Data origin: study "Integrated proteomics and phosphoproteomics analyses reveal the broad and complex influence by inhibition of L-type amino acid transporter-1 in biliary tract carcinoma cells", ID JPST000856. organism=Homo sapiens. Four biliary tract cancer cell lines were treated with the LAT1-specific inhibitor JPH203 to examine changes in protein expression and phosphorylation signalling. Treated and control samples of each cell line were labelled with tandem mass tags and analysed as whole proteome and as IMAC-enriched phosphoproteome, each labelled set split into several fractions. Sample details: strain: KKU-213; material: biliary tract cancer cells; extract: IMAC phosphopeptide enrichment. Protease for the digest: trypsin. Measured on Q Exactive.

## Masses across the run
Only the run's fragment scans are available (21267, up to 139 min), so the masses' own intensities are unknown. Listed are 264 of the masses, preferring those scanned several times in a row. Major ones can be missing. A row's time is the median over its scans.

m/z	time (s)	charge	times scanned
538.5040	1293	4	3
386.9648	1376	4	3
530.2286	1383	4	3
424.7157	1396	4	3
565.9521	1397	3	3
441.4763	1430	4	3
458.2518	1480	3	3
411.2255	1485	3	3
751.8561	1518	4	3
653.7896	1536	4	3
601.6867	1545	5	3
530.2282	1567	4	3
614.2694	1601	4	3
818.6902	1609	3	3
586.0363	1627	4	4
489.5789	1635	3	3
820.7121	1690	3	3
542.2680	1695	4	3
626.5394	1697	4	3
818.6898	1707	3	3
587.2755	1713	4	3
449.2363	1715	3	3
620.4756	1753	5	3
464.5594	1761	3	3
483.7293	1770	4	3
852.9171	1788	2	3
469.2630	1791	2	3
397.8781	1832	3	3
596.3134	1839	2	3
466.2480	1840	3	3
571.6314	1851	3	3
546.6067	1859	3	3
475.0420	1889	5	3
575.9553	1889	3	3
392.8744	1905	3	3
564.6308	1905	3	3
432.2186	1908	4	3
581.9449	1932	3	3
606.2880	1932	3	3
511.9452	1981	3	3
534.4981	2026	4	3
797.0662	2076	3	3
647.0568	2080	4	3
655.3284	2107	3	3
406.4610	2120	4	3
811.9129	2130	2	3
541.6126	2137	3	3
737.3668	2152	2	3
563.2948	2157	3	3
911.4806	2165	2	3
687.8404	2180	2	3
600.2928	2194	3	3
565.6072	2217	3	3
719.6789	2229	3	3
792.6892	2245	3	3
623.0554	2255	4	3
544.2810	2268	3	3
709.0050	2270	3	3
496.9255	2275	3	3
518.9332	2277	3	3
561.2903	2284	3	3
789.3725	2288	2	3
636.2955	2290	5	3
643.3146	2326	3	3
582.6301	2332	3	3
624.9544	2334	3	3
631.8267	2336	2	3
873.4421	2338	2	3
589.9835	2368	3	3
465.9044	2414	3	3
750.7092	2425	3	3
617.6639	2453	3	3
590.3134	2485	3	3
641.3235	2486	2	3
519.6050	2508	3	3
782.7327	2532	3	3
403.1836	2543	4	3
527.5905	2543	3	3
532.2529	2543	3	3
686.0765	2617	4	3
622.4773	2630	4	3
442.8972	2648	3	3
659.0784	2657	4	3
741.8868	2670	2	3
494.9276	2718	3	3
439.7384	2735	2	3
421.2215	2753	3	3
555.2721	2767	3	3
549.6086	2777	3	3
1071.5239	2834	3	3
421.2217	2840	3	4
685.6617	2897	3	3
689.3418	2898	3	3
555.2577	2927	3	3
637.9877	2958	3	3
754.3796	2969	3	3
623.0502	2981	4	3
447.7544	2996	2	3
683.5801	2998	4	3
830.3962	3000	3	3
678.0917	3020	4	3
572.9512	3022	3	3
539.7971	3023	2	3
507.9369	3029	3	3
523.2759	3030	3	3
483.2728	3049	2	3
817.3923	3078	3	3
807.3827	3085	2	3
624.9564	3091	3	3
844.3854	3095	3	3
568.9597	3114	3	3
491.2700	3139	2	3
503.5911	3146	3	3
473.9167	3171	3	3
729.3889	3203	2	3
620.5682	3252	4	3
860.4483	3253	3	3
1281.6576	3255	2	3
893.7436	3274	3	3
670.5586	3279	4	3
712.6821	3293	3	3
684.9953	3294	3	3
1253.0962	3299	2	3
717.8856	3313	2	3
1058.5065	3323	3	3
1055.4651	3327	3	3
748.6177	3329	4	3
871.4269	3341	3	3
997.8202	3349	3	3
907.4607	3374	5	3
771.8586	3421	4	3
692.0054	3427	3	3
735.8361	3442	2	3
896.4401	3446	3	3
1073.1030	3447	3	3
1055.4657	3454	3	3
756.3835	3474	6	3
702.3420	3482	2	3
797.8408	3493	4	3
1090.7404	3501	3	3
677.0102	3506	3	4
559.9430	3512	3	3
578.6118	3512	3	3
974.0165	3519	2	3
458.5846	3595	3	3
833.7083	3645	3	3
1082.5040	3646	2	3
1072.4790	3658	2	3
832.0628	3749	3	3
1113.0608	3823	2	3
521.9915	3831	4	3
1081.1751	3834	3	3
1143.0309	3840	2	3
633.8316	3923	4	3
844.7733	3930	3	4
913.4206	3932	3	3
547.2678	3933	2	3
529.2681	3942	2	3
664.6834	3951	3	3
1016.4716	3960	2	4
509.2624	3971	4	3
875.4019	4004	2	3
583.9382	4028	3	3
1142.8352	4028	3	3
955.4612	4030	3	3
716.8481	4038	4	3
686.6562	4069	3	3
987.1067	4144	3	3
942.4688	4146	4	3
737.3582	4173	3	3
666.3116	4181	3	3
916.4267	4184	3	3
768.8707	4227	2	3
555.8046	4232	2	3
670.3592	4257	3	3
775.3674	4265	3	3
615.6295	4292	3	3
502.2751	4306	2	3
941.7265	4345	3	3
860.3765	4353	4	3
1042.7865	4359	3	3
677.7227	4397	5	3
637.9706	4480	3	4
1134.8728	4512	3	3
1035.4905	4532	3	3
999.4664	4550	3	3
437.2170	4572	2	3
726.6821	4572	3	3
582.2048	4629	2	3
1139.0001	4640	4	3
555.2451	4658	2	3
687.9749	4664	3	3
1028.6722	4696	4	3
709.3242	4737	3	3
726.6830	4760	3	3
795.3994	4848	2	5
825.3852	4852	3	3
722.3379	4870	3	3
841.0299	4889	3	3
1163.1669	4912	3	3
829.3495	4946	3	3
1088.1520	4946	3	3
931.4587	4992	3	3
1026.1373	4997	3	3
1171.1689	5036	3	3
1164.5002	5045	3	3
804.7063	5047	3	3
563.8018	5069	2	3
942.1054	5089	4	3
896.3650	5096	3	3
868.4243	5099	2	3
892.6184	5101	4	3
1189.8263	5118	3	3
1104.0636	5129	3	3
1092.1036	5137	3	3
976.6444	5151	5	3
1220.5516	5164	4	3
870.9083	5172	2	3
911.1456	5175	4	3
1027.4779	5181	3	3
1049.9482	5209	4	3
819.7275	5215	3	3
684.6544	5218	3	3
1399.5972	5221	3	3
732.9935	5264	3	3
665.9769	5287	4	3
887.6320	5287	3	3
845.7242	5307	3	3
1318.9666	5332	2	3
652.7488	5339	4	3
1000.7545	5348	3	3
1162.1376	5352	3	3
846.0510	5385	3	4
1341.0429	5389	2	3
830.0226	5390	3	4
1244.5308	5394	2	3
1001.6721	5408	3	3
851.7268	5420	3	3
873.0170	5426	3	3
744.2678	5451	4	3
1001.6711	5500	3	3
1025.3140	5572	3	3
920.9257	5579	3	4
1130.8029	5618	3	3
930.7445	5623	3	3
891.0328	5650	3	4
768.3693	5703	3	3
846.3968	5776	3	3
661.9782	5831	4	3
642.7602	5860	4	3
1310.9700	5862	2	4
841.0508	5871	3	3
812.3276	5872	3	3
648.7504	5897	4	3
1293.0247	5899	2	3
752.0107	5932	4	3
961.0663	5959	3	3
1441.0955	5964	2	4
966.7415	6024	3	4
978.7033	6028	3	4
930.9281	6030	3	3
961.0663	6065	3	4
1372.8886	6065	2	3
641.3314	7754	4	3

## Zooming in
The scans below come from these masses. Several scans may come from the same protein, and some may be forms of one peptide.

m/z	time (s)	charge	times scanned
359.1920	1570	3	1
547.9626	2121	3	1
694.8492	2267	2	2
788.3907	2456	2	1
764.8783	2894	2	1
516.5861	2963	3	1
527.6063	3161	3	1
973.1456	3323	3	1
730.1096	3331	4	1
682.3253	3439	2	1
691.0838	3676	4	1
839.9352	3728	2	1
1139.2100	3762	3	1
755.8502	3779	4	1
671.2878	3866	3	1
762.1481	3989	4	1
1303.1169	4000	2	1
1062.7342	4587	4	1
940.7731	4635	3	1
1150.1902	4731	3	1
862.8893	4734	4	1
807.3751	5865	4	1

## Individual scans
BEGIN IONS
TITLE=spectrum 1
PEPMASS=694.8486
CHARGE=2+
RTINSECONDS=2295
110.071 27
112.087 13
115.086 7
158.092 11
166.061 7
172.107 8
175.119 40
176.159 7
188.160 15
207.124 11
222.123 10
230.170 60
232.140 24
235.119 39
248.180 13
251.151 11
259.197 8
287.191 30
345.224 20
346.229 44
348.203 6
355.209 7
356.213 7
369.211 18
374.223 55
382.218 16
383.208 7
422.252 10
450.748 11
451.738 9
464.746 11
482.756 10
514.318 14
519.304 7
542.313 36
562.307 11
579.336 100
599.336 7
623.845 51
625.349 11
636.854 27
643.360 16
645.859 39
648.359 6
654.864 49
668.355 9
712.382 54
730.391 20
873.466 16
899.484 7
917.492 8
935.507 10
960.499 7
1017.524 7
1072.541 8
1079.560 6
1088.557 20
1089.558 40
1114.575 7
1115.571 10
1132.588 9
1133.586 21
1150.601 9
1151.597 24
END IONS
Top hit: [TMT6plex]-GSPATS[Phospho]PHLGR
Conf.: 99%
From: Ras and Rab interactor 1 (RIN1, Q13671)
Fragment annotation: 175.12 y1 +R, 232.14 y2 +G, 345.22 y3 +L, 579.34 y5 +PH, 287.19 b1 +[TMT6plex]-G, 374.22 b2 +S, 542.31 b4 +PA, 643.36 b5 +T, 158.09 y1-17, 562.31 y5-17, 648.36 y6-98, 917.49 y9-98, 356.21 b2-18, 625.35 b5-18, 712.38 b6-98, 259.20 a1, 346.23 a2, 514.32 a4, 645.86 precursor-98^2, 207.12 int(PH-28), 235.12 int(PH), 251.15 int(HL), 348.20 int(PHL), 110.07 imm(H), 112.09 imm(R-17), 230.17 intact tag

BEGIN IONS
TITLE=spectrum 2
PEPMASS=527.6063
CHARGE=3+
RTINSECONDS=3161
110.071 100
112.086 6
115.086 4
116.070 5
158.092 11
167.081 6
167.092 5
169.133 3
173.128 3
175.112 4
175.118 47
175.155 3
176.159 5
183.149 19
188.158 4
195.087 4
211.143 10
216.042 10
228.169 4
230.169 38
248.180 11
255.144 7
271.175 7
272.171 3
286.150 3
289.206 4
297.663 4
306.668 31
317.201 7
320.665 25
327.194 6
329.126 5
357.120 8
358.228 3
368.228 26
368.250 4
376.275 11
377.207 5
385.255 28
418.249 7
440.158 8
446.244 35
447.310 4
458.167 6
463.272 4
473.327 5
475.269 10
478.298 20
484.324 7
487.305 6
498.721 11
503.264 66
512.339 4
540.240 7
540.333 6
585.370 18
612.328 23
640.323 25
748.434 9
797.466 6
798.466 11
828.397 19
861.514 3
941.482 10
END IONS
Top hit: [TMT6plex]-SEGHLY[Phospho]TVPIR
Conf.: 99%
From: Caveolin-1 (CAV1, Q03135)
Fragment annotation: 175.12 y1 +R, 385.26 y3 +PI, 484.32 y4 +V, 585.37 y5 +T, 828.40 y6 +Y[Phospho], 941.48 y7 +L, 317.20 b1 +[TMT6plex]-S, 446.24 b2 +E, 503.26 b3 +G, 640.32 b4 +H, 320.67 b4^2, 377.21 b5^2 +L, 498.72 b6^2 +Y[Phospho], 158.09 y1-17, 271.18 y2-17, 368.23 y3-17, 540.24 b7-18^2, 289.21 a1, 418.25 a2, 475.27 a3, 612.33 a4, 167.09 int(GH-28), 183.15 int(PI-28), 195.09 int(GH), 211.14 int(PI), 329.13 int(LY[Phospho]-28), 357.12 int(LY[Phospho]), 440.16 int(LY[Phospho]T-18), 458.17 int(LY[Phospho]T), 110.07 imm(H), 112.09 imm(R-17), 216.04 imm(Y(ph)), 230.17 intact tag

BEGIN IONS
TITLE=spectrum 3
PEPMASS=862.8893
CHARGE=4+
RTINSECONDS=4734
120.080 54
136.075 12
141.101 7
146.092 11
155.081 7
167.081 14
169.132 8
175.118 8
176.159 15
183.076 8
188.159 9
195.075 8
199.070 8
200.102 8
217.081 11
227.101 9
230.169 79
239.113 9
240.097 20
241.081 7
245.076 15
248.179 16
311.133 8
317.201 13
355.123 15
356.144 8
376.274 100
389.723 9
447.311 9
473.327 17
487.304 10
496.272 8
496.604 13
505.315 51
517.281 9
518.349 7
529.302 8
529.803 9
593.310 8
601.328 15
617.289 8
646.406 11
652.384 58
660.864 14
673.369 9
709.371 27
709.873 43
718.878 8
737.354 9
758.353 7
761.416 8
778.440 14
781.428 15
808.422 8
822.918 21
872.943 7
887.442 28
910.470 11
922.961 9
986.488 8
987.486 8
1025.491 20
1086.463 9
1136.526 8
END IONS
Top hit: [TMT6plex]-SFGTRPLS[Phospho]SGFS[Phospho]PEEAQQQDEEFEK[TMT6plex]
Conf.: 80%
Next best: [TMT6plex]-SFGTRPLSS[Phospho]GFS[Phospho]PEEAQQQDEEFEK[TMT6plex] [10%]
The site of the modification is ambiguous.
From: 182 kDa tankyrase-1-binding protein (TNKS1BP1, Q9C0C2)
Fragment annotation (first sequence): 376.27 y1 +K[TMT6plex], 505.32 y2 +E, 652.38 y3 +F, 781.43 y4 +E, 910.47 y5 +E, 1025.49 y6 +D, 317.20 b1 +[TMT6plex]-S, 778.44 b5, 389.72 b5^2, 487.30 y2-18, 1136.53 y7-17, 761.42 b5-17, 529.30 b8-98^2, 601.33 b10-98^2, 758.35 b12-98^2, 356.14 int(PEE), 120.08 imm(F), 230.17 intact tag, 529.80 b8-98^2 isotope

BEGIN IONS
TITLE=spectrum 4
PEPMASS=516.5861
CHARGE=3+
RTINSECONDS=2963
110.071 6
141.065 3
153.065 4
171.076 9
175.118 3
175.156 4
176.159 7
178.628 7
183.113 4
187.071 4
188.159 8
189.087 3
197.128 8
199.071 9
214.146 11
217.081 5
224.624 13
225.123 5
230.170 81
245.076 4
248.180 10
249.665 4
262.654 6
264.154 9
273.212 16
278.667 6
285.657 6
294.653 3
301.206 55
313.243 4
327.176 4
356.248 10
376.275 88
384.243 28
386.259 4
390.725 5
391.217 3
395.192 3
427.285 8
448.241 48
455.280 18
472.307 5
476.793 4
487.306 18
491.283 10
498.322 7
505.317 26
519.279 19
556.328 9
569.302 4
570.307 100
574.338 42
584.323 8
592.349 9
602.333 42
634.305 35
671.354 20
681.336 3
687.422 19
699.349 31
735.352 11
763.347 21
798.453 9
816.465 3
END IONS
Top hit: [TMT6plex]-AM[Oxidation]ADELS[Phospho]EK[TMT6plex]
Conf.: 99%
From: Caveolin-1 (CAV1, Q03135)
Fragment annotation: 376.28 y1 +K[TMT6plex], 505.32 y2 +E, 301.21 b1 +[TMT6plex]-A, 448.24 b2 +M[Oxidation], 519.28 b3 +A, 634.31 b4 +D, 763.35 b5 +E, 487.31 y2-18, 574.34 y3-98, 687.42 y4-98, 816.47 y5-98, 384.24 b2-64, 455.28 b3-64, 570.31 b4-64, 699.35 b5-64, 273.21 a1, 491.28 a3, 735.35 a5, 187.07 int(AD), 217.08 int(DE-28), 245.08 int(DE), 230.17 intact tag

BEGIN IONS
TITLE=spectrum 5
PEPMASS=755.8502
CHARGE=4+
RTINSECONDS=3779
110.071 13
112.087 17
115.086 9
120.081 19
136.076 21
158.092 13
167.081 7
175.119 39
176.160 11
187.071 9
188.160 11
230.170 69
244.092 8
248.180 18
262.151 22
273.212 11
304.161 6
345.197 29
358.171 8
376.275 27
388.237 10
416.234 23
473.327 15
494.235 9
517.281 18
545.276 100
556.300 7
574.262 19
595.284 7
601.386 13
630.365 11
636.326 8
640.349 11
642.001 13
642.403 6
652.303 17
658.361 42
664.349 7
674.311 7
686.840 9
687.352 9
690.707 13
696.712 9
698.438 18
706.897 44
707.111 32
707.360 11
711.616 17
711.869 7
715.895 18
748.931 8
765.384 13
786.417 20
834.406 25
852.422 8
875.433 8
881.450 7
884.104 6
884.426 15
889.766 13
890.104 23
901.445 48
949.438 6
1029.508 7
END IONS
Top hit: [TMT6plex]-DAELQDQEFGK[TMT6plex]RDS[Phospho]LGTYS[Phospho]SR
Conf.: 80%
Next best: [TMT6plex]-DAELQDQEFGK[TMT6plex]RDS[Phospho]LGTYSS[Phospho]R [10%]; [TMT6plex]-DAELQDQEFGK[TMT6plex]RDS[Phospho]LGT[Phospho]YSSR [10%]
The site of the modification is ambiguous.
From: 182 kDa tankyrase-1-binding protein (TNKS1BP1, Q9C0C2)
Fragment annotation (first sequence): 175.12 y1 +R, 262.15 y2 +S, 345.20 b1 +[TMT6plex]-D, 416.23 b2 +A, 545.28 b3 +E, 658.36 b4 +L, 786.42 b5 +Q, 901.45 b6 +D, 1029.51 b7 +Q, 664.35 b13^3, 158.09 y1-17, 494.24 y4-98, 595.28 y5-98, 652.30 y6-98, 765.38 y7-98, 640.35 b4-18, 884.43 b6-17, 388.24 a2, 517.28 a3, 630.37 a4, 244.09 int(QD), 112.09 imm(R-17), 120.08 imm(F), 136.08 imm(Y), 230.17 intact tag

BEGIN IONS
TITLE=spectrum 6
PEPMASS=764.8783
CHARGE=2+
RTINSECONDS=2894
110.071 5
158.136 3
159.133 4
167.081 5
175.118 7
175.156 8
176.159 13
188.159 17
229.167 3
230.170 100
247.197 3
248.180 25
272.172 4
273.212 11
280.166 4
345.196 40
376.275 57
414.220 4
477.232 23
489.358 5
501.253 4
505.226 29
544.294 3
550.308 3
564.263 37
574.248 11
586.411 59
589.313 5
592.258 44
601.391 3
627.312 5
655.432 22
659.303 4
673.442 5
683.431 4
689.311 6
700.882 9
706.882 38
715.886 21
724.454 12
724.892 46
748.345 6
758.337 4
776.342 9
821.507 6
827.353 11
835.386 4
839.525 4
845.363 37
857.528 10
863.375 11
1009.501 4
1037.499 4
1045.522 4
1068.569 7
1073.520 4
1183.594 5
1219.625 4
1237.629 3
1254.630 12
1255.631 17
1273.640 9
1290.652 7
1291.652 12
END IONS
Top hit: [TMT6plex]-DC[Carbamidomethyl]SPSS[Phospho]PLK[TMT6plex]
Conf.: 95%
Next best: [TMT6plex]-DC[Carbamidomethyl]SPS[Phospho]SPLK[TMT6plex] [5%]
The site of the modification is ambiguous.
From: DmX-like protein 1 (DMXL1, Q9Y485)
Fragment annotation (first sequence): 376.28 y1 +K[TMT6plex], 489.36 y2 +L, 586.41 y3 +P, 345.20 b1 +[TMT6plex]-D, 505.23 b2 +C[Carbamidomethyl], 592.26 b3 +S, 689.31 b4 +P, 776.34 b5 +S, 655.43 y4-98, 574.25 b3-18, 758.34 b5-18, 845.36 b6-98, 477.23 a2, 564.26 a3, 748.35 a5, 715.89 precursor-98^2, 230.17 intact tag

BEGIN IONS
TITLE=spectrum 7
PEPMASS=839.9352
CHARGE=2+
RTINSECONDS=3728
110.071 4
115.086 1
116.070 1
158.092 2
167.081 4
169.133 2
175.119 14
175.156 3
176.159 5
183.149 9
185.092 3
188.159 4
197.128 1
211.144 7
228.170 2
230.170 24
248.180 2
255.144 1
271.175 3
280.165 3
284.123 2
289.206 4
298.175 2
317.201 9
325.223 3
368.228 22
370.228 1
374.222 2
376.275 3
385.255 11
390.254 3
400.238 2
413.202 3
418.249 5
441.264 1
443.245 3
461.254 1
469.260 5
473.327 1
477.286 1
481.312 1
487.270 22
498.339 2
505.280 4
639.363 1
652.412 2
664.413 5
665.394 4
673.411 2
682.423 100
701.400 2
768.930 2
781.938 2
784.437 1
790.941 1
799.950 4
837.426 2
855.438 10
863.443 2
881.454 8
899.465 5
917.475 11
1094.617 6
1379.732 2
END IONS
Top hit: [TMT6plex]-STSPVT[Phospho]DPSIPIR
Conf.: 65%
Next best: [TMT6plex]-STS[Phospho]PVTDPSIPIR [30%]
The site of the modification is ambiguous.
From: ETS-related transcription factor Elf-4 (ELF4, Q99607)
Fragment annotation (first sequence): 175.12 y1 +R, 385.26 y3 +PI, 498.34 y4 +I, 682.42 y6 +PS, 317.20 b1 +[TMT6plex]-S, 418.25 b2 +T, 505.28 b3 +S, 701.40 b5 +PV, 158.09 y1-17, 271.18 y2-17, 368.23 y3-17, 481.31 y4-17, 664.41 y6-18, 665.39 y6-17, 400.24 b2-18, 487.27 b3-18, 784.44 b6-98, 899.47 b7-98, 289.21 a1, 390.25 a2, 477.29 a3, 790.94 precursor-98^2, 167.08 int(SP-18), 169.13 int(PV-28), 183.15 int(IP-28), 185.09 int(SP), 197.13 int(PV), 211.14 int(IP), 280.17 int(PSI-18), 298.18 int(PSI), 413.20 int(DPSI), 230.17 intact tag

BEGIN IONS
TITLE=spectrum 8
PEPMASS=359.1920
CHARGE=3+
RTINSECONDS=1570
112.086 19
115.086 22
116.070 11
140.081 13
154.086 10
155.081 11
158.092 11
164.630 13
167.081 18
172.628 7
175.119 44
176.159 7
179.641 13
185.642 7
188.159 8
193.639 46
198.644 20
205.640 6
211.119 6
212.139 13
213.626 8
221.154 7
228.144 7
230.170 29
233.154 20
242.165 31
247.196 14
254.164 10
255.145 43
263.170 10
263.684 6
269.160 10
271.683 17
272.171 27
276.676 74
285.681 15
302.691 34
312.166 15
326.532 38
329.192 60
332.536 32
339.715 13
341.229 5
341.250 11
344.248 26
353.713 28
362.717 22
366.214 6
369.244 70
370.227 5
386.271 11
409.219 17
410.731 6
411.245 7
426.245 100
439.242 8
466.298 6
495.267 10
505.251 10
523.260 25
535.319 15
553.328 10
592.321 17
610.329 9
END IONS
Top hit: [TMT6plex]-RPS[Phospho]PGPR
Conf.: 99%
From: Katanin p60 ATPase-containing subunit A1 (KATNA1, O75449)
Fragment annotation: 175.12 y1 +R, 272.17 y2 +P, 329.19 y3 +G, 426.25 y4 +P, 213.63 y4^2, 386.27 b1 +[TMT6plex]-R, 193.64 b1^2, 242.17 b2^2 +P, 158.09 y1-17, 255.15 y2-17, 312.17 y3-17, 409.22 y4-17, 495.27 y5-98, 592.32 y6-98, 466.30 b2-17, 276.68 b3-98^2, 353.71 b5-98^2, 326.53 precursor-98^3, 155.08 int(PG), 112.09 imm(R-17), 230.17 intact tag

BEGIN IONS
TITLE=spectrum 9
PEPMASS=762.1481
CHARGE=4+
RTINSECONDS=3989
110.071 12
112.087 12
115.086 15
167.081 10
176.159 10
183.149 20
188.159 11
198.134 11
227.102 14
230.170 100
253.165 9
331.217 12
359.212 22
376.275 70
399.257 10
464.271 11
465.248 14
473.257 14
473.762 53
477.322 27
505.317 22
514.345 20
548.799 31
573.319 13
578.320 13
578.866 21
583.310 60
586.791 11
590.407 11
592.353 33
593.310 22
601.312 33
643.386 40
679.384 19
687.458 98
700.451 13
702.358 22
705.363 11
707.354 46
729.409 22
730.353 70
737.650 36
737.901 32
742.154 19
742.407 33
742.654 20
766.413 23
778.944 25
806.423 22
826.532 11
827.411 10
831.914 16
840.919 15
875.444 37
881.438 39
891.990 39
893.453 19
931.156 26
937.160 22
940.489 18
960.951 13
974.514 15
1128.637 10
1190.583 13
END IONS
Top hit: [TMT6plex]-ENQEPLRS[Phospho]PEVGDEEALRPLTK[TMT6plex]
Conf.: 99%
From: Nestin (NES, P48681)
Fragment annotation: 376.28 y1 +K[TMT6plex], 477.32 y2 +T, 590.41 y3 +L, 687.46 y4 +P, 514.35 y7^2 +ALR, 578.87 y8^2 +E, 643.39 y9^2 +E, 729.41 y11^2 +GD, 778.94 y12^2 +V, 891.99 y14^2 +PE, 359.21 b1 +[TMT6plex]-E, 473.26 b2 +N, 601.31 b3 +Q, 730.35 b4 +E, 827.41 b5 +P, 940.49 b6 +L, 548.80 b7^2 +R, 826.53 y5-17, 831.91 b13-98^2, 960.95 b15-98^2, 331.22 a1, 573.32 a3, 702.36 a4, 737.65 precursor-98^4, 227.10 int(EP), 112.09 imm(R-17), 230.17 intact tag, 737.90 precursor-98^4 isotope

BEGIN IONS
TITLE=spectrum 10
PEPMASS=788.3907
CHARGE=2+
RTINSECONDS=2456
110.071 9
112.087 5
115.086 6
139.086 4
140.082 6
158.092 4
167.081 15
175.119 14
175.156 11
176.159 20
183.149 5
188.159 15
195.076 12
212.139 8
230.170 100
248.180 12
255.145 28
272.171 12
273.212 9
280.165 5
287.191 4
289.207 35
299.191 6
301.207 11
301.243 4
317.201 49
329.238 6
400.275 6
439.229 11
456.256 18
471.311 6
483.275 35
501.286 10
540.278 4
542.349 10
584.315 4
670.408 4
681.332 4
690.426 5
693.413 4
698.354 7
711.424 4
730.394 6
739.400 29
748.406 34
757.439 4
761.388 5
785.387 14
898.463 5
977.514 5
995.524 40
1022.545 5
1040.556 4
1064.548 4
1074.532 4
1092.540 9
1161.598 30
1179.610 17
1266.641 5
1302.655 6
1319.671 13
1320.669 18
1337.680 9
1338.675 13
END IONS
Top hit: [TMT6plex]-SPS[Phospho]PISNQPSPR
Conf.: 95%
From: TGF-beta-activated kinase 1 and MAP3K7-binding protein 3 (TAB3, Q8N5C8)
Fragment annotation: 175.12 y1 +R, 272.17 y2 +P, 456.26 y4 +PS, 584.32 y5 +Q, 698.35 y6 +N, 785.39 y7 +S, 995.52 y9 +PI, 317.20 b1 +[TMT6plex]-S, 158.09 y1-17, 255.15 y2-17, 439.23 y4-17, 681.33 y6-17, 977.51 y9-18, 1064.55 y10-98, 1161.60 y11-98, 483.28 b3-98, 693.41 b5-98, 1022.55 b8-98, 289.21 a1, 739.40 precursor-98^2, 540.28 int(PISNQ), 112.09 imm(R-17), 230.17 intact tag

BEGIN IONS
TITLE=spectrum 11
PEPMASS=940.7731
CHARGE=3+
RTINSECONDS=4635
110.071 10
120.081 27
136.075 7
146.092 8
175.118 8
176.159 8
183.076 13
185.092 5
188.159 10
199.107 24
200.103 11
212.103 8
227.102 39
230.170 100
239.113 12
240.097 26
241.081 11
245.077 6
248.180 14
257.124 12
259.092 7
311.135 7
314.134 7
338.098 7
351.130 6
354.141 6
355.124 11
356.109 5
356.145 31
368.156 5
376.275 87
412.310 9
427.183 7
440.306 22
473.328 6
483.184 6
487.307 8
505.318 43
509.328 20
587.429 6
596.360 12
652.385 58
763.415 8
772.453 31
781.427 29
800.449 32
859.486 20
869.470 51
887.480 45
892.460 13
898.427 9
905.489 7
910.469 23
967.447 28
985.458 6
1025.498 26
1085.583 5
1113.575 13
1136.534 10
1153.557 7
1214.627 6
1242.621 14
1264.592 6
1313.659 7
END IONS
Top hit: [TMT6plex]-PLS[Phospho]SGFSPEEAQQQDEEFEK[TMT6plex]
Conf.: 85%
Next best: [TMT6plex]-PLSS[Phospho]GFSPEEAQQQDEEFEK[TMT6plex] [15%]
The site of the modification is ambiguous.
From: 182 kDa tankyrase-1-binding protein (TNKS1BP1, Q9C0C2)
Fragment annotation (first sequence): 376.28 y1 +K[TMT6plex], 505.32 y2 +E, 652.39 y3 +F, 781.43 y4 +E, 910.47 y5 +E, 1025.50 y6 +D, 1153.56 y7 +Q, 440.31 b2 +[TMT6plex]-PL, 898.43 b6, 985.46 b7 +S, 487.31 y2-18, 763.42 y4-18, 892.46 y5-18, 1136.53 y7-17, 1264.59 y8-17, 509.33 b3-98, 596.36 b4-98, 800.45 b6-98, 887.48 b7-98, 967.45 b7-18, 1113.58 b9-98, 1242.62 b10-98, 1313.66 b11-98, 412.31 a2, 185.09 int(SP), 199.11 int(PE-28), 200.10 int(AQ), 227.10 int(PE), 241.08 int(EE-18), 245.08 int(DE), 257.12 int(QQ), 259.09 int(EE), 314.13 int(SPE), 356.15 int(PEE), 427.18 int(PEEA), 120.08 imm(F), 230.17 intact tag

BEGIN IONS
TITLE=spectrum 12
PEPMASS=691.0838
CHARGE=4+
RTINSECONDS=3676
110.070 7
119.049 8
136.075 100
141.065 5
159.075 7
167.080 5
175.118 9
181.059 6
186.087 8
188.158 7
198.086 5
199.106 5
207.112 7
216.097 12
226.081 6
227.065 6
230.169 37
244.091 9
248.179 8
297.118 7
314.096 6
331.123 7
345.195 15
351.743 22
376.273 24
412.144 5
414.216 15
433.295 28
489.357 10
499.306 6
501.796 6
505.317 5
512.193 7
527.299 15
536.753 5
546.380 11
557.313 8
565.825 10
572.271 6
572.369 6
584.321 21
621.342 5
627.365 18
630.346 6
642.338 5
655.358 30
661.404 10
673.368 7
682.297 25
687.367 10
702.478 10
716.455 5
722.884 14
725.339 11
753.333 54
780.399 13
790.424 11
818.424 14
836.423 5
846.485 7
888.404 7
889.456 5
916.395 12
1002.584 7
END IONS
Top hit: [TMT6plex]-DS[Phospho]LGAYASQDANEQGQDLGK[TMT6plex]R
Conf.: 99%
From: 182 kDa tankyrase-1-binding protein (TNKS1BP1, Q9C0C2)
Fragment annotation: 175.12 y1 +R, 702.48 y4 +LGK[TMT6plex], 351.74 y4^2, 1002.58 y7 +GQD, 501.80 y7^2, 565.83 y8^2 +Q, 630.35 y9^2 +E, 687.37 y10^2 +N, 722.88 y11^2 +A, 780.40 y12^2 +D, 345.20 b1 +[TMT6plex]-D, 512.19 b2 +S[Phospho], 682.30 b4 +LG, 753.33 b5 +A, 916.40 b6 +Y, 572.37 y3-17, 557.31 y8-17^2, 621.34 y9-18^2, 414.22 b2-98, 527.30 b3-98, 584.32 b4-98, 655.36 b5-98, 818.42 b6-98, 889.46 b7-98, 725.34 a5, 888.40 a6, 141.07 int(AS-18), 159.08 int(AS), 186.09 int(AN), 198.09 int(SQ-18), 216.10 int(SQ), 244.09 int(QD), 331.12 int(SQD), 136.08 imm(Y), 230.17 intact tag

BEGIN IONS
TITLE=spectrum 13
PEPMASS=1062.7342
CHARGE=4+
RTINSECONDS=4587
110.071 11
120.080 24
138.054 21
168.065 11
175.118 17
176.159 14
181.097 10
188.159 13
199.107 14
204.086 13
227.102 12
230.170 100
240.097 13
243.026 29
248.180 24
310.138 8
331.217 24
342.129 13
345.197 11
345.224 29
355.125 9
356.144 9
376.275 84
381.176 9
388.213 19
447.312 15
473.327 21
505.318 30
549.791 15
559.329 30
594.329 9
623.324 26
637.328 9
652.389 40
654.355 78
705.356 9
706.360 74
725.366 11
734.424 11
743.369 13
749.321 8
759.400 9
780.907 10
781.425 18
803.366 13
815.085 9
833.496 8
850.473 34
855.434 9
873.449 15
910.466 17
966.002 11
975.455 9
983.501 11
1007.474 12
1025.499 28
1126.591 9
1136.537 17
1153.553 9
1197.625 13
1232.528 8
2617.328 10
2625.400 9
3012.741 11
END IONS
Top hit: [TMT6plex]-TLDAQDRS[Phospho]FGTRPLSSGFS[Phospho]PEEAQQQDEEFEK[TMT6plex]
Conf.: 45%
Next best: [TMT6plex]-TLDAQDRS[Phospho]FGTRPLSS[Phospho]GFSPEEAQQQDEEFEK[TMT6plex] [15%]; [TMT6plex]-TLDAQDRS[Phospho]FGTRPLS[Phospho]SGFSPEEAQQQDEEFEK[TMT6plex] [15%]; [TMT6plex]-TLDAQDRS[Phospho]FGT[Phospho]RPLSSGFSPEEAQQQDEEFEK[TMT6plex] [10%]
The site of the modification is ambiguous.
From: 182 kDa tankyrase-1-binding protein (TNKS1BP1, Q9C0C2)
Fragment annotation (first sequence): 376.28 y1 +K[TMT6plex], 505.32 y2 +E, 652.39 y3 +F, 781.43 y4 +E, 910.47 y5 +E, 1025.50 y6 +D, 1153.55 y7 +Q, 331.22 b1 +[TMT6plex]-T, 559.33 b3 +LD, 873.45 b6 +AQD, 1007.47 y6-18, 1136.54 y7-17, 855.43 b6-18, 549.79 b8-98^2, 356.14 int(PEE), 120.08 imm(F), 230.17 intact tag

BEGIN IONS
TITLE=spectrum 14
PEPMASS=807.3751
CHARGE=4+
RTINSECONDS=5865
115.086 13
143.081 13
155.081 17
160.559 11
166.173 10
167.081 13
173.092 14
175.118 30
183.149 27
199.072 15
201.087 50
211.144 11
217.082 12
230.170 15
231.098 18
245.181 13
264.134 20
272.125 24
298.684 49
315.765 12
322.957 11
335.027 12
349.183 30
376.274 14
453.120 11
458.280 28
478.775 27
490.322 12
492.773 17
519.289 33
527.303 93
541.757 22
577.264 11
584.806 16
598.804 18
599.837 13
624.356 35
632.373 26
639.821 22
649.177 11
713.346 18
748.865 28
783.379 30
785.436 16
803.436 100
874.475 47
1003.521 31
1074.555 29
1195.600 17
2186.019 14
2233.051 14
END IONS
Top hit: [TMT6plex]-LDS[Phospho]PPPS[Phospho]PITEASEAAEAAEAGNLAVSSR
Conf.: 90%
From: 182 kDa tankyrase-1-binding protein (TNKS1BP1, Q9C0C2)
Fragment annotation: 175.12 y1 +R, 349.18 y3 +SS, 519.29 y5 +AV, 632.37 y6 +L, 803.44 y8 +GN, 874.48 y9 +A, 1003.52 y10 +E, 1074.56 y11 +A, 458.28 b2 +[TMT6plex]-LD, 527.30 b3-98, 624.36 b4-98, 1195.60 b9-98, 115.09 int(AA-28), 143.08 int(AA), 173.09 int(EA-28), 183.15 int(PI-28), 199.07 int(SE-18), 201.09 int(EA), 211.14 int(PI), 217.08 int(SE), 231.10 int(TE), 272.13 int(EAA), 230.17 intact tag

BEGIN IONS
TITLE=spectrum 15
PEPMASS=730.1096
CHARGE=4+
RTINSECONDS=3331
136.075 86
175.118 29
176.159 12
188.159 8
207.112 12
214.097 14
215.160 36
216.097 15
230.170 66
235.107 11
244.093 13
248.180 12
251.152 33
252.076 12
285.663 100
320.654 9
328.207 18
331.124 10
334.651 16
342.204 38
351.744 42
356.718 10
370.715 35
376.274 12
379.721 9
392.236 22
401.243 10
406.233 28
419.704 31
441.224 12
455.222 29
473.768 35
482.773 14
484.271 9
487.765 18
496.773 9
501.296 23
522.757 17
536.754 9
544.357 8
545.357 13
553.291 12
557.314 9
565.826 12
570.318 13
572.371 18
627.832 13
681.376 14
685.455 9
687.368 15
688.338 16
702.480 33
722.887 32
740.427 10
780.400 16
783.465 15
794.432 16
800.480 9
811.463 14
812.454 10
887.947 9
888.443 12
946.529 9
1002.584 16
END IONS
Relative to scan 12, the neutral mass is about 156.10 Da heavier. Recurring here: scan 12's y1, y4, y4^2, y7, y8^2, y10^2, y11^2 and y12^2. Shifted by that mass: scan 12's b1 to 501.30 (b2 here).
Top hit: [TMT6plex]-RDS[Phospho]LGAYASQDANEQGQDLGK[TMT6plex]R
Conf.: 99%
From: 182 kDa tankyrase-1-binding protein (TNKS1BP1, Q9C0C2)
Fragment annotation: 175.12 y1 +R, 702.48 y4 +LGK[TMT6plex], 351.74 y4^2, 1002.58 y7 +GQD, 565.83 y8^2 +Q, 687.37 y10^2 +NE, 722.89 y11^2 +A, 780.40 y12^2 +D, 887.95 y14^2 +SQ, 501.30 b2 +[TMT6plex]-RD, 251.15 b2^2, 334.65 b3^2 +S[Phospho], 419.70 b5^2 +LG, 455.22 b6^2 +A, 536.75 b7^2 +Y, 572.37 y3-17, 685.46 y4-17, 800.48 y5-17, 557.31 y8-17^2, 484.27 b2-17, 570.32 b3-98, 285.66 b3-98^2, 342.20 b4-98^2, 740.43 b5-98, 370.72 b5-98^2, 811.46 b6-98, 406.23 b6-98^2, 487.77 b7-98^2, 688.34 b11-98^2, 207.11 int(AY-28), 216.10 int(SQ), 235.11 int(AY), 244.09 int(QD), 331.12 int(SQD), 136.08 imm(Y), 230.17 intact tag, 888.44 y14^2 isotope

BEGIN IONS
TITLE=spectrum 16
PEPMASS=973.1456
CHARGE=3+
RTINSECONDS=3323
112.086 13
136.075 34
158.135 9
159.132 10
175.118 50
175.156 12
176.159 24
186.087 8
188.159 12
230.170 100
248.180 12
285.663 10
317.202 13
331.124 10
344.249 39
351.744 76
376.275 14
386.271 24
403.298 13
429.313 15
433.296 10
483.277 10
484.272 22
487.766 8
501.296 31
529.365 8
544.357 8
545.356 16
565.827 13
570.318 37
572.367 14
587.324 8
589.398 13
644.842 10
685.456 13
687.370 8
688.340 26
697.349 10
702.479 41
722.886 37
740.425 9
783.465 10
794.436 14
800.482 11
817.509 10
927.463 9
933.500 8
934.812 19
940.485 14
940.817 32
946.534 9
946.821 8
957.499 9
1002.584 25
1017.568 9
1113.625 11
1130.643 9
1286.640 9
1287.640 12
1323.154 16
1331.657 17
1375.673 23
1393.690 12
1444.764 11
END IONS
Same neutral mass as scan 15, at another charge and at about the same time. Shared peaks include scan 15's b2, y1, y4, y4^2, y7, y8^2, y10^2 and y11^2.
Top hit: [TMT6plex]-RDS[Phospho]LGAYASQDANEQGQDLGK[TMT6plex]R
Conf.: 99%
From: 182 kDa tankyrase-1-binding protein (TNKS1BP1, Q9C0C2)
Fragment annotation: 175.12 y1 +R, 589.40 y3 +GK[TMT6plex], 702.48 y4 +L, 351.74 y4^2, 817.51 y5 +D, 1002.58 y7 +GQ, 1130.64 y8 +Q, 565.83 y8^2, 687.37 y10^2 +NE, 1444.76 y11 +A, 722.89 y11^2, 386.27 b1 +[TMT6plex]-R, 501.30 b2 +D, 572.37 y3-17, 685.46 y4-17, 800.48 y5-17, 1113.63 y8-17, 484.27 b2-17, 570.32 b3-98, 285.66 b3-98^2, 740.43 b5-98, 487.77 b7-98^2, 1375.67 b11-98, 688.34 b11-98^2, 1323.15 b21-98^2, 940.49 precursor-98^3, 186.09 int(AN), 331.12 int(SQD), 112.09 imm(R-17), 136.08 imm(Y), 230.17 intact tag, 940.82 precursor-98^3 isotope

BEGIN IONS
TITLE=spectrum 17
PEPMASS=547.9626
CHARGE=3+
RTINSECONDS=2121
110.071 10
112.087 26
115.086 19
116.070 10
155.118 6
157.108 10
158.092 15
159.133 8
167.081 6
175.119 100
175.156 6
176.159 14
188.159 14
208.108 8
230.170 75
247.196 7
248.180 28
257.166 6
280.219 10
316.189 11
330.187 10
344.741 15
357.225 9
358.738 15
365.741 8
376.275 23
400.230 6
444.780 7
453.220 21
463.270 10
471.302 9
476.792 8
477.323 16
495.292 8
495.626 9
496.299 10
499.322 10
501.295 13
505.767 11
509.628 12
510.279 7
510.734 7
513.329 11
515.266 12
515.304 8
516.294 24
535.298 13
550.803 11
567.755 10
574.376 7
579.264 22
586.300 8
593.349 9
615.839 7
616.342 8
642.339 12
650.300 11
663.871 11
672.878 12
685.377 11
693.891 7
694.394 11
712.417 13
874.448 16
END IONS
Top hit: [TMT6plex]-K[TMT6plex]EAEDS[Phospho]LRR
Conf.: 99%
From: Asparagine--tRNA ligase, cytoplasmic (NARS1, O43776)
Fragment annotation: 175.12 y1 +R, 358.74 b2^2 +[TMT6plex]-K[TMT6plex]E, 516.29 b5^2 +AED, 157.11 y1-18, 158.09 y1-17, 513.33 y4-98, 257.17 y4-98^2, 550.80 b6-98^2, 515.30 precursor-98^3, 112.09 imm(R-17), 230.17 intact tag

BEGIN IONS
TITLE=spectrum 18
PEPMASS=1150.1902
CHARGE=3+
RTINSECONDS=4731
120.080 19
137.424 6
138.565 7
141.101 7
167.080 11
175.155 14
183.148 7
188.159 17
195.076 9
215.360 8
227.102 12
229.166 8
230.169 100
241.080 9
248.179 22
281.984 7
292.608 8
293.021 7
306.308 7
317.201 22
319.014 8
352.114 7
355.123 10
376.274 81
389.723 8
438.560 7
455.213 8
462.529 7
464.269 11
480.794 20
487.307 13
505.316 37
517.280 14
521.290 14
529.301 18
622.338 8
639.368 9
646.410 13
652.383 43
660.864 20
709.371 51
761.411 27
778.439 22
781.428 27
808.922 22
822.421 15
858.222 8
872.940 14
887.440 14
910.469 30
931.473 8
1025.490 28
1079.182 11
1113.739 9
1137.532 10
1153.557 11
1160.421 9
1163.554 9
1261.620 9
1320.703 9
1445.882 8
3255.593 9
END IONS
Against scan 11, this peptide measures about 628.25 Da heavier. Recurring here: that scan's y1, y2, y3, y4, y5, y6 and y7.
Top hit: [TMT6plex]-SFGTRPLS[Phospho]SGFS[Phospho]PEEAQQQDEEFEK[TMT6plex]
Conf.: 80%
Next best: [TMT6plex]-SFGTRPLS[Phospho]S[Phospho]GFSPEEAQQQDEEFEK[TMT6plex] [15%]
The site of the modification is ambiguous.
From: 182 kDa tankyrase-1-binding protein (TNKS1BP1, Q9C0C2)
Fragment annotation (first sequence): 376.27 y1 +K[TMT6plex], 505.32 y2 +E, 652.38 y3 +F, 781.43 y4 +E, 910.47 y5 +E, 1025.49 y6 +D, 1153.56 y7 +Q, 317.20 b1 +[TMT6plex]-S, 464.27 b2 +F, 521.29 b3 +G, 622.34 b4 +T, 778.44 b5 +R, 389.72 b5^2, 487.31 y2-18, 761.41 b5-17, 529.30 b8-98^2, 227.10 int(PE), 120.08 imm(F), 230.17 intact tag

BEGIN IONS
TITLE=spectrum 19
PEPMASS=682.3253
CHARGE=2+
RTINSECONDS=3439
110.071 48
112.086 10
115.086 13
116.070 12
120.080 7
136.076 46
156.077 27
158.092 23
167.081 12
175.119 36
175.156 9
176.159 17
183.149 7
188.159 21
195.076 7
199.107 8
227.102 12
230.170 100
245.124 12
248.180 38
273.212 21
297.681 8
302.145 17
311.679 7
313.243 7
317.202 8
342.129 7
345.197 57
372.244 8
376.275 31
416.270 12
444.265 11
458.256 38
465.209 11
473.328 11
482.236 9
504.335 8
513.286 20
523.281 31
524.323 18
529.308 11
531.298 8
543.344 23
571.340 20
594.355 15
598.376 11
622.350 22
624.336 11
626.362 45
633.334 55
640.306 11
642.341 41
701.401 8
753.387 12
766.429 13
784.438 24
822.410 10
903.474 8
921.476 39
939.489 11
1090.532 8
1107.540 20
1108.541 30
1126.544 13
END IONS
Top hit: [TMT6plex]-DVS[Phospho]LGTYGSR
Conf.: 95%
From: 182 kDa tankyrase-1-binding protein (TNKS1BP1, Q9C0C2)
Fragment annotation: 175.12 y1 +R, 482.24 y4 +YGS, 640.31 y6 +GT, 753.39 y7 +L, 345.20 b1 +[TMT6plex]-D, 444.27 b2 +V, 158.09 y1-17, 245.12 y2-17, 302.15 y3-17, 465.21 y4-17, 822.41 y8-98, 921.48 y9-98, 513.29 b3-98, 784.44 b6-98, 317.20 a1, 416.27 a2, 633.33 precursor-98^2, 112.09 imm(R-17), 136.08 imm(Y), 230.17 intact tag

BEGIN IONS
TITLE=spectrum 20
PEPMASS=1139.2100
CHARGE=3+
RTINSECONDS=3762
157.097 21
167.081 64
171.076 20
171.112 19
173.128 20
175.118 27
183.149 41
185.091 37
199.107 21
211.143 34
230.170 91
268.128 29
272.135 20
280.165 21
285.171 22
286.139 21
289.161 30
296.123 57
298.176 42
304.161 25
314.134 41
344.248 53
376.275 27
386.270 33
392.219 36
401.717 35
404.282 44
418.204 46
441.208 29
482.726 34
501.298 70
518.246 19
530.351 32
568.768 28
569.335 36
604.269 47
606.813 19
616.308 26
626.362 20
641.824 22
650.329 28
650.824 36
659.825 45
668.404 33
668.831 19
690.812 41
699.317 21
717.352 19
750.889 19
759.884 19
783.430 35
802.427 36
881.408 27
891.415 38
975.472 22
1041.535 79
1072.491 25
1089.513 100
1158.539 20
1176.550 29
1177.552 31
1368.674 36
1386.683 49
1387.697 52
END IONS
Top hit: [TMT6plex]-RNS[Phospho]VDTATSSSLSTPSEPLSPTSSLGEERN
Conf.: 90%
From: Glycogen [starch] synthase, muscle (GYS1, P13807)
Fragment annotation: 289.16 y2 +RN, 418.20 y3 +E, 604.27 y5 +GE, 717.35 y6 +L, 891.42 y8 +SS, 1089.51 y10 +PT, 1176.55 y11 +S, 1386.68 y13 +PL, 386.27 b1 +[TMT6plex]-R, 881.41 b5, 441.21 b5^2, 272.14 y2-17, 1072.49 y10-17, 1158.54 y11-18, 1368.67 y13-18, 569.34 b3-98, 285.17 b3-98^2, 668.40 b4-98, 783.43 b5-98, 392.22 b5-98^2, 482.73 b6-18^2, 518.25 b7-18^2, 568.77 b8-18^2, 699.32 b11-18^2, 268.13 int(STP-18), 280.17 int(PLS-18), 286.14 int(STP), 296.12 int(PSE-18), 298.18 int(PLS), 314.13 int(PSE), 230.17 intact tag, 1177.55 y11 isotope, 1387.70 y13 isotope

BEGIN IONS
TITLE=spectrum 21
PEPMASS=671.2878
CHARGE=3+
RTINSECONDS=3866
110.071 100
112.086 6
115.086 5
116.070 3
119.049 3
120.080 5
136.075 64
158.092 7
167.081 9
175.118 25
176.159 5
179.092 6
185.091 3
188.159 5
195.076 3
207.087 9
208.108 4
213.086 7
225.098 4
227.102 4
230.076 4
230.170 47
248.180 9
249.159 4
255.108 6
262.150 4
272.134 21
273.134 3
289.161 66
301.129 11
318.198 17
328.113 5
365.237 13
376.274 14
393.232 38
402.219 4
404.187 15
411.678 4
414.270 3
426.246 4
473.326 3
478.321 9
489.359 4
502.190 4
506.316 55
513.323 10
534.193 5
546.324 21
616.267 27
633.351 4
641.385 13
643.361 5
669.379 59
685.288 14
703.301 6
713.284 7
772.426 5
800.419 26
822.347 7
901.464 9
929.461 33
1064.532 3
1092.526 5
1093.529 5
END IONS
Top hit: [TMT6plex]-YLYMEYHS[Phospho]PDDNR
Conf.: 99%
From: TGF-beta-activated kinase 1 and MAP3K7-binding protein 3 (TAB3, Q8N5C8)
Fragment annotation: 175.12 y1 +R, 289.16 y2 +N, 404.19 y3 +D, 616.27 y5 +PD, 393.23 b1 +[TMT6plex]-Y, 506.32 b2 +L, 669.38 b3 +Y, 800.42 b4 +M, 929.46 b5 +E, 1092.53 b6 +Y, 158.09 y1-17, 272.13 y2-17, 502.19 y4-17, 685.29 y6-98, 822.35 y7-98, 411.68 y7-98^2, 365.24 a1, 478.32 a2, 641.39 a3, 772.43 a4, 901.46 a5, 1064.53 a6, 185.09 int(PD-28), 213.09 int(PD), 230.08 int(DN), 273.13 int(YH-28), 301.13 int(YH), 328.11 int(PDD), 110.07 imm(H), 112.09 imm(R-17), 136.08 imm(Y), 230.17 intact tag, 1093.53 b6 isotope

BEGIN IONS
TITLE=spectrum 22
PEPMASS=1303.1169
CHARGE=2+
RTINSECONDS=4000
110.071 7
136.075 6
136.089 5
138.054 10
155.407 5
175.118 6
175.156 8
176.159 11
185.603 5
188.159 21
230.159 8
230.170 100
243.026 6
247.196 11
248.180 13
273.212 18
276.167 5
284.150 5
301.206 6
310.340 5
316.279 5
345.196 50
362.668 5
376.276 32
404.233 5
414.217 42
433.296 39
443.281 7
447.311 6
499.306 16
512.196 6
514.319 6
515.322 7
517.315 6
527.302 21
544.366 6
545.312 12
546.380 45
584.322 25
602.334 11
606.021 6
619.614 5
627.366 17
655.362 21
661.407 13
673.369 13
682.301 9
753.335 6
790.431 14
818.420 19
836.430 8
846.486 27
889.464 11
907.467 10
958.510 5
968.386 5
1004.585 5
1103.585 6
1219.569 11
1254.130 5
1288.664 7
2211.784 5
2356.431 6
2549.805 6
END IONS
Relative to scan 12, this peptide measures about 156.09 Da lighter. The peaks in common include scan 12's b1, b2, b4 and b5. Shifted by that mass: that scan's y4 to 546.38 (y3 here), y7 to 846.49 (y6 here).
Top hit: [TMT6plex]-DS[Phospho]LGAYASQDANEQGQDLGK[TMT6plex]
Conf.: 99%
From: 182 kDa tankyrase-1-binding protein (TNKS1BP1, Q9C0C2)
Fragment annotation: 376.28 y1 +K[TMT6plex], 433.30 y2 +G, 546.38 y3 +L, 661.41 y4 +D, 846.49 y6 +GQ, 1103.59 y8 +EQ, 1288.66 y10 +AN, 345.20 b1 +[TMT6plex]-D, 512.20 b2 +S[Phospho], 682.30 b4 +LG, 753.34 b5 +A, 414.22 b2-98, 527.30 b3-98, 584.32 b4-98, 655.36 b5-98, 818.42 b6-98, 889.46 b7-98, 1219.57 b10-98, 1254.13 precursor-98^2, 136.08 imm(Y), 230.17 intact tag

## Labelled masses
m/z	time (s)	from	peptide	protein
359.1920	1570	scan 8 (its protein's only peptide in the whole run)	[TMT6plex]-RPS[Phospho]PGPR	KATNA1 (rests on one peptide)
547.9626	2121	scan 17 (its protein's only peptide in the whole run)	[TMT6plex]-K[TMT6plex]EAEDS[Phospho]LRR	NARS1 (rests on one peptide)
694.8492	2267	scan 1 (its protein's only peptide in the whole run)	[TMT6plex]-GSPATS[Phospho]PHLGR	RIN1 (rests on one peptide)
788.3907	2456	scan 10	[TMT6plex]-SPS[Phospho]PISNQPSPR	TAB3
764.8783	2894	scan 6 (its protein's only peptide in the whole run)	[TMT6plex]-DC[Carbamidomethyl]SPSS[Phospho]PLK[TMT6plex] (site uncertain)	DMXL1 (rests on one peptide)
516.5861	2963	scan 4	[TMT6plex]-AM[Oxidation]ADELS[Phospho]EK[TMT6plex]	CAV1
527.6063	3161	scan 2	[TMT6plex]-SEGHLY[Phospho]TVPIR	CAV1
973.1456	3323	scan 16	[TMT6plex]-RDS[Phospho]LGAYASQDANEQGQDLGK[TMT6plex]R	TNKS1BP1
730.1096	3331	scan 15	[TMT6plex]-RDS[Phospho]LGAYASQDANEQGQDLGK[TMT6plex]R	TNKS1BP1
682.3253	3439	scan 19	[TMT6plex]-DVS[Phospho]LGTYGSR	TNKS1BP1
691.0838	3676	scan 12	[TMT6plex]-DS[Phospho]LGAYASQDANEQGQDLGK[TMT6plex]R	TNKS1BP1
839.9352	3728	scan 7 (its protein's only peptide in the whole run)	[TMT6plex]-STSPVT[Phospho]DPSIPIR (site uncertain)	ELF4 (rests on one peptide)
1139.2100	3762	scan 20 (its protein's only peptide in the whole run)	[TMT6plex]-RNS[Phospho]VDTATSSSLSTPSEPLSPTSSLGEERN	GYS1 (rests on one peptide)
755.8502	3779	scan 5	[TMT6plex]-DAELQDQEFGK[TMT6plex]RDS[Phospho]LGTYS[Phospho]SR (site uncertain)	TNKS1BP1
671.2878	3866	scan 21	[TMT6plex]-YLYMEYHS[Phospho]PDDNR	TAB3
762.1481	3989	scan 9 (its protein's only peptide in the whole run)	[TMT6plex]-ENQEPLRS[Phospho]PEVGDEEALRPLTK[TMT6plex]	NES (rests on one peptide)
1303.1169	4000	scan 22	[TMT6plex]-DS[Phospho]LGAYASQDANEQGQDLGK[TMT6plex]	TNKS1BP1
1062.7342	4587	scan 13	[TMT6plex]-TLDAQDRS[Phospho]FGTRPLSSGFS[Phospho]PEEAQQQDEEFEK[TMT6plex] (site uncertain)	TNKS1BP1
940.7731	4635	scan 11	[TMT6plex]-PLS[Phospho]SGFSPEEAQQQDEEFEK[TMT6plex] (site uncertain)	TNKS1BP1
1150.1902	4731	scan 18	[TMT6plex]-SFGTRPLS[Phospho]SGFS[Phospho]PEEAQQQDEEFEK[TMT6plex] (site uncertain)	TNKS1BP1
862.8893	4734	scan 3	[TMT6plex]-SFGTRPLS[Phospho]SGFS[Phospho]PEEAQQQDEEFEK[TMT6plex] (site uncertain)	TNKS1BP1
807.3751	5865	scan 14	[TMT6plex]-LDS[Phospho]PPPS[Phospho]PITEASEAAEAAEAGNLAVSSR	TNKS1BP1

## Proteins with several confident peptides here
- Scans 2 and 4: 2 peptides of Caveolin-1 (CAV1, Q03135). These scans cover residues 9-19 and 31-39 of its 178 residues.
- Scans 3, 5, 11, 12, 13, 14, 15, 16, 18, 19 and 22: 9 peptides of 182 kDa tankyrase-1-binding protein (TNKS1BP1, Q9C0C2). These scans cover residues 492-520, 859-879, 891-912, 934-943 and 969-1000 of its 1729 residues.
- Scans 10 and 21: 2 peptides of TGF-beta-activated kinase 1 and MAP3K7-binding protein 3 (TAB3, Q8N5C8). These scans cover residues 53-65 and 383-394 of its 712 residues.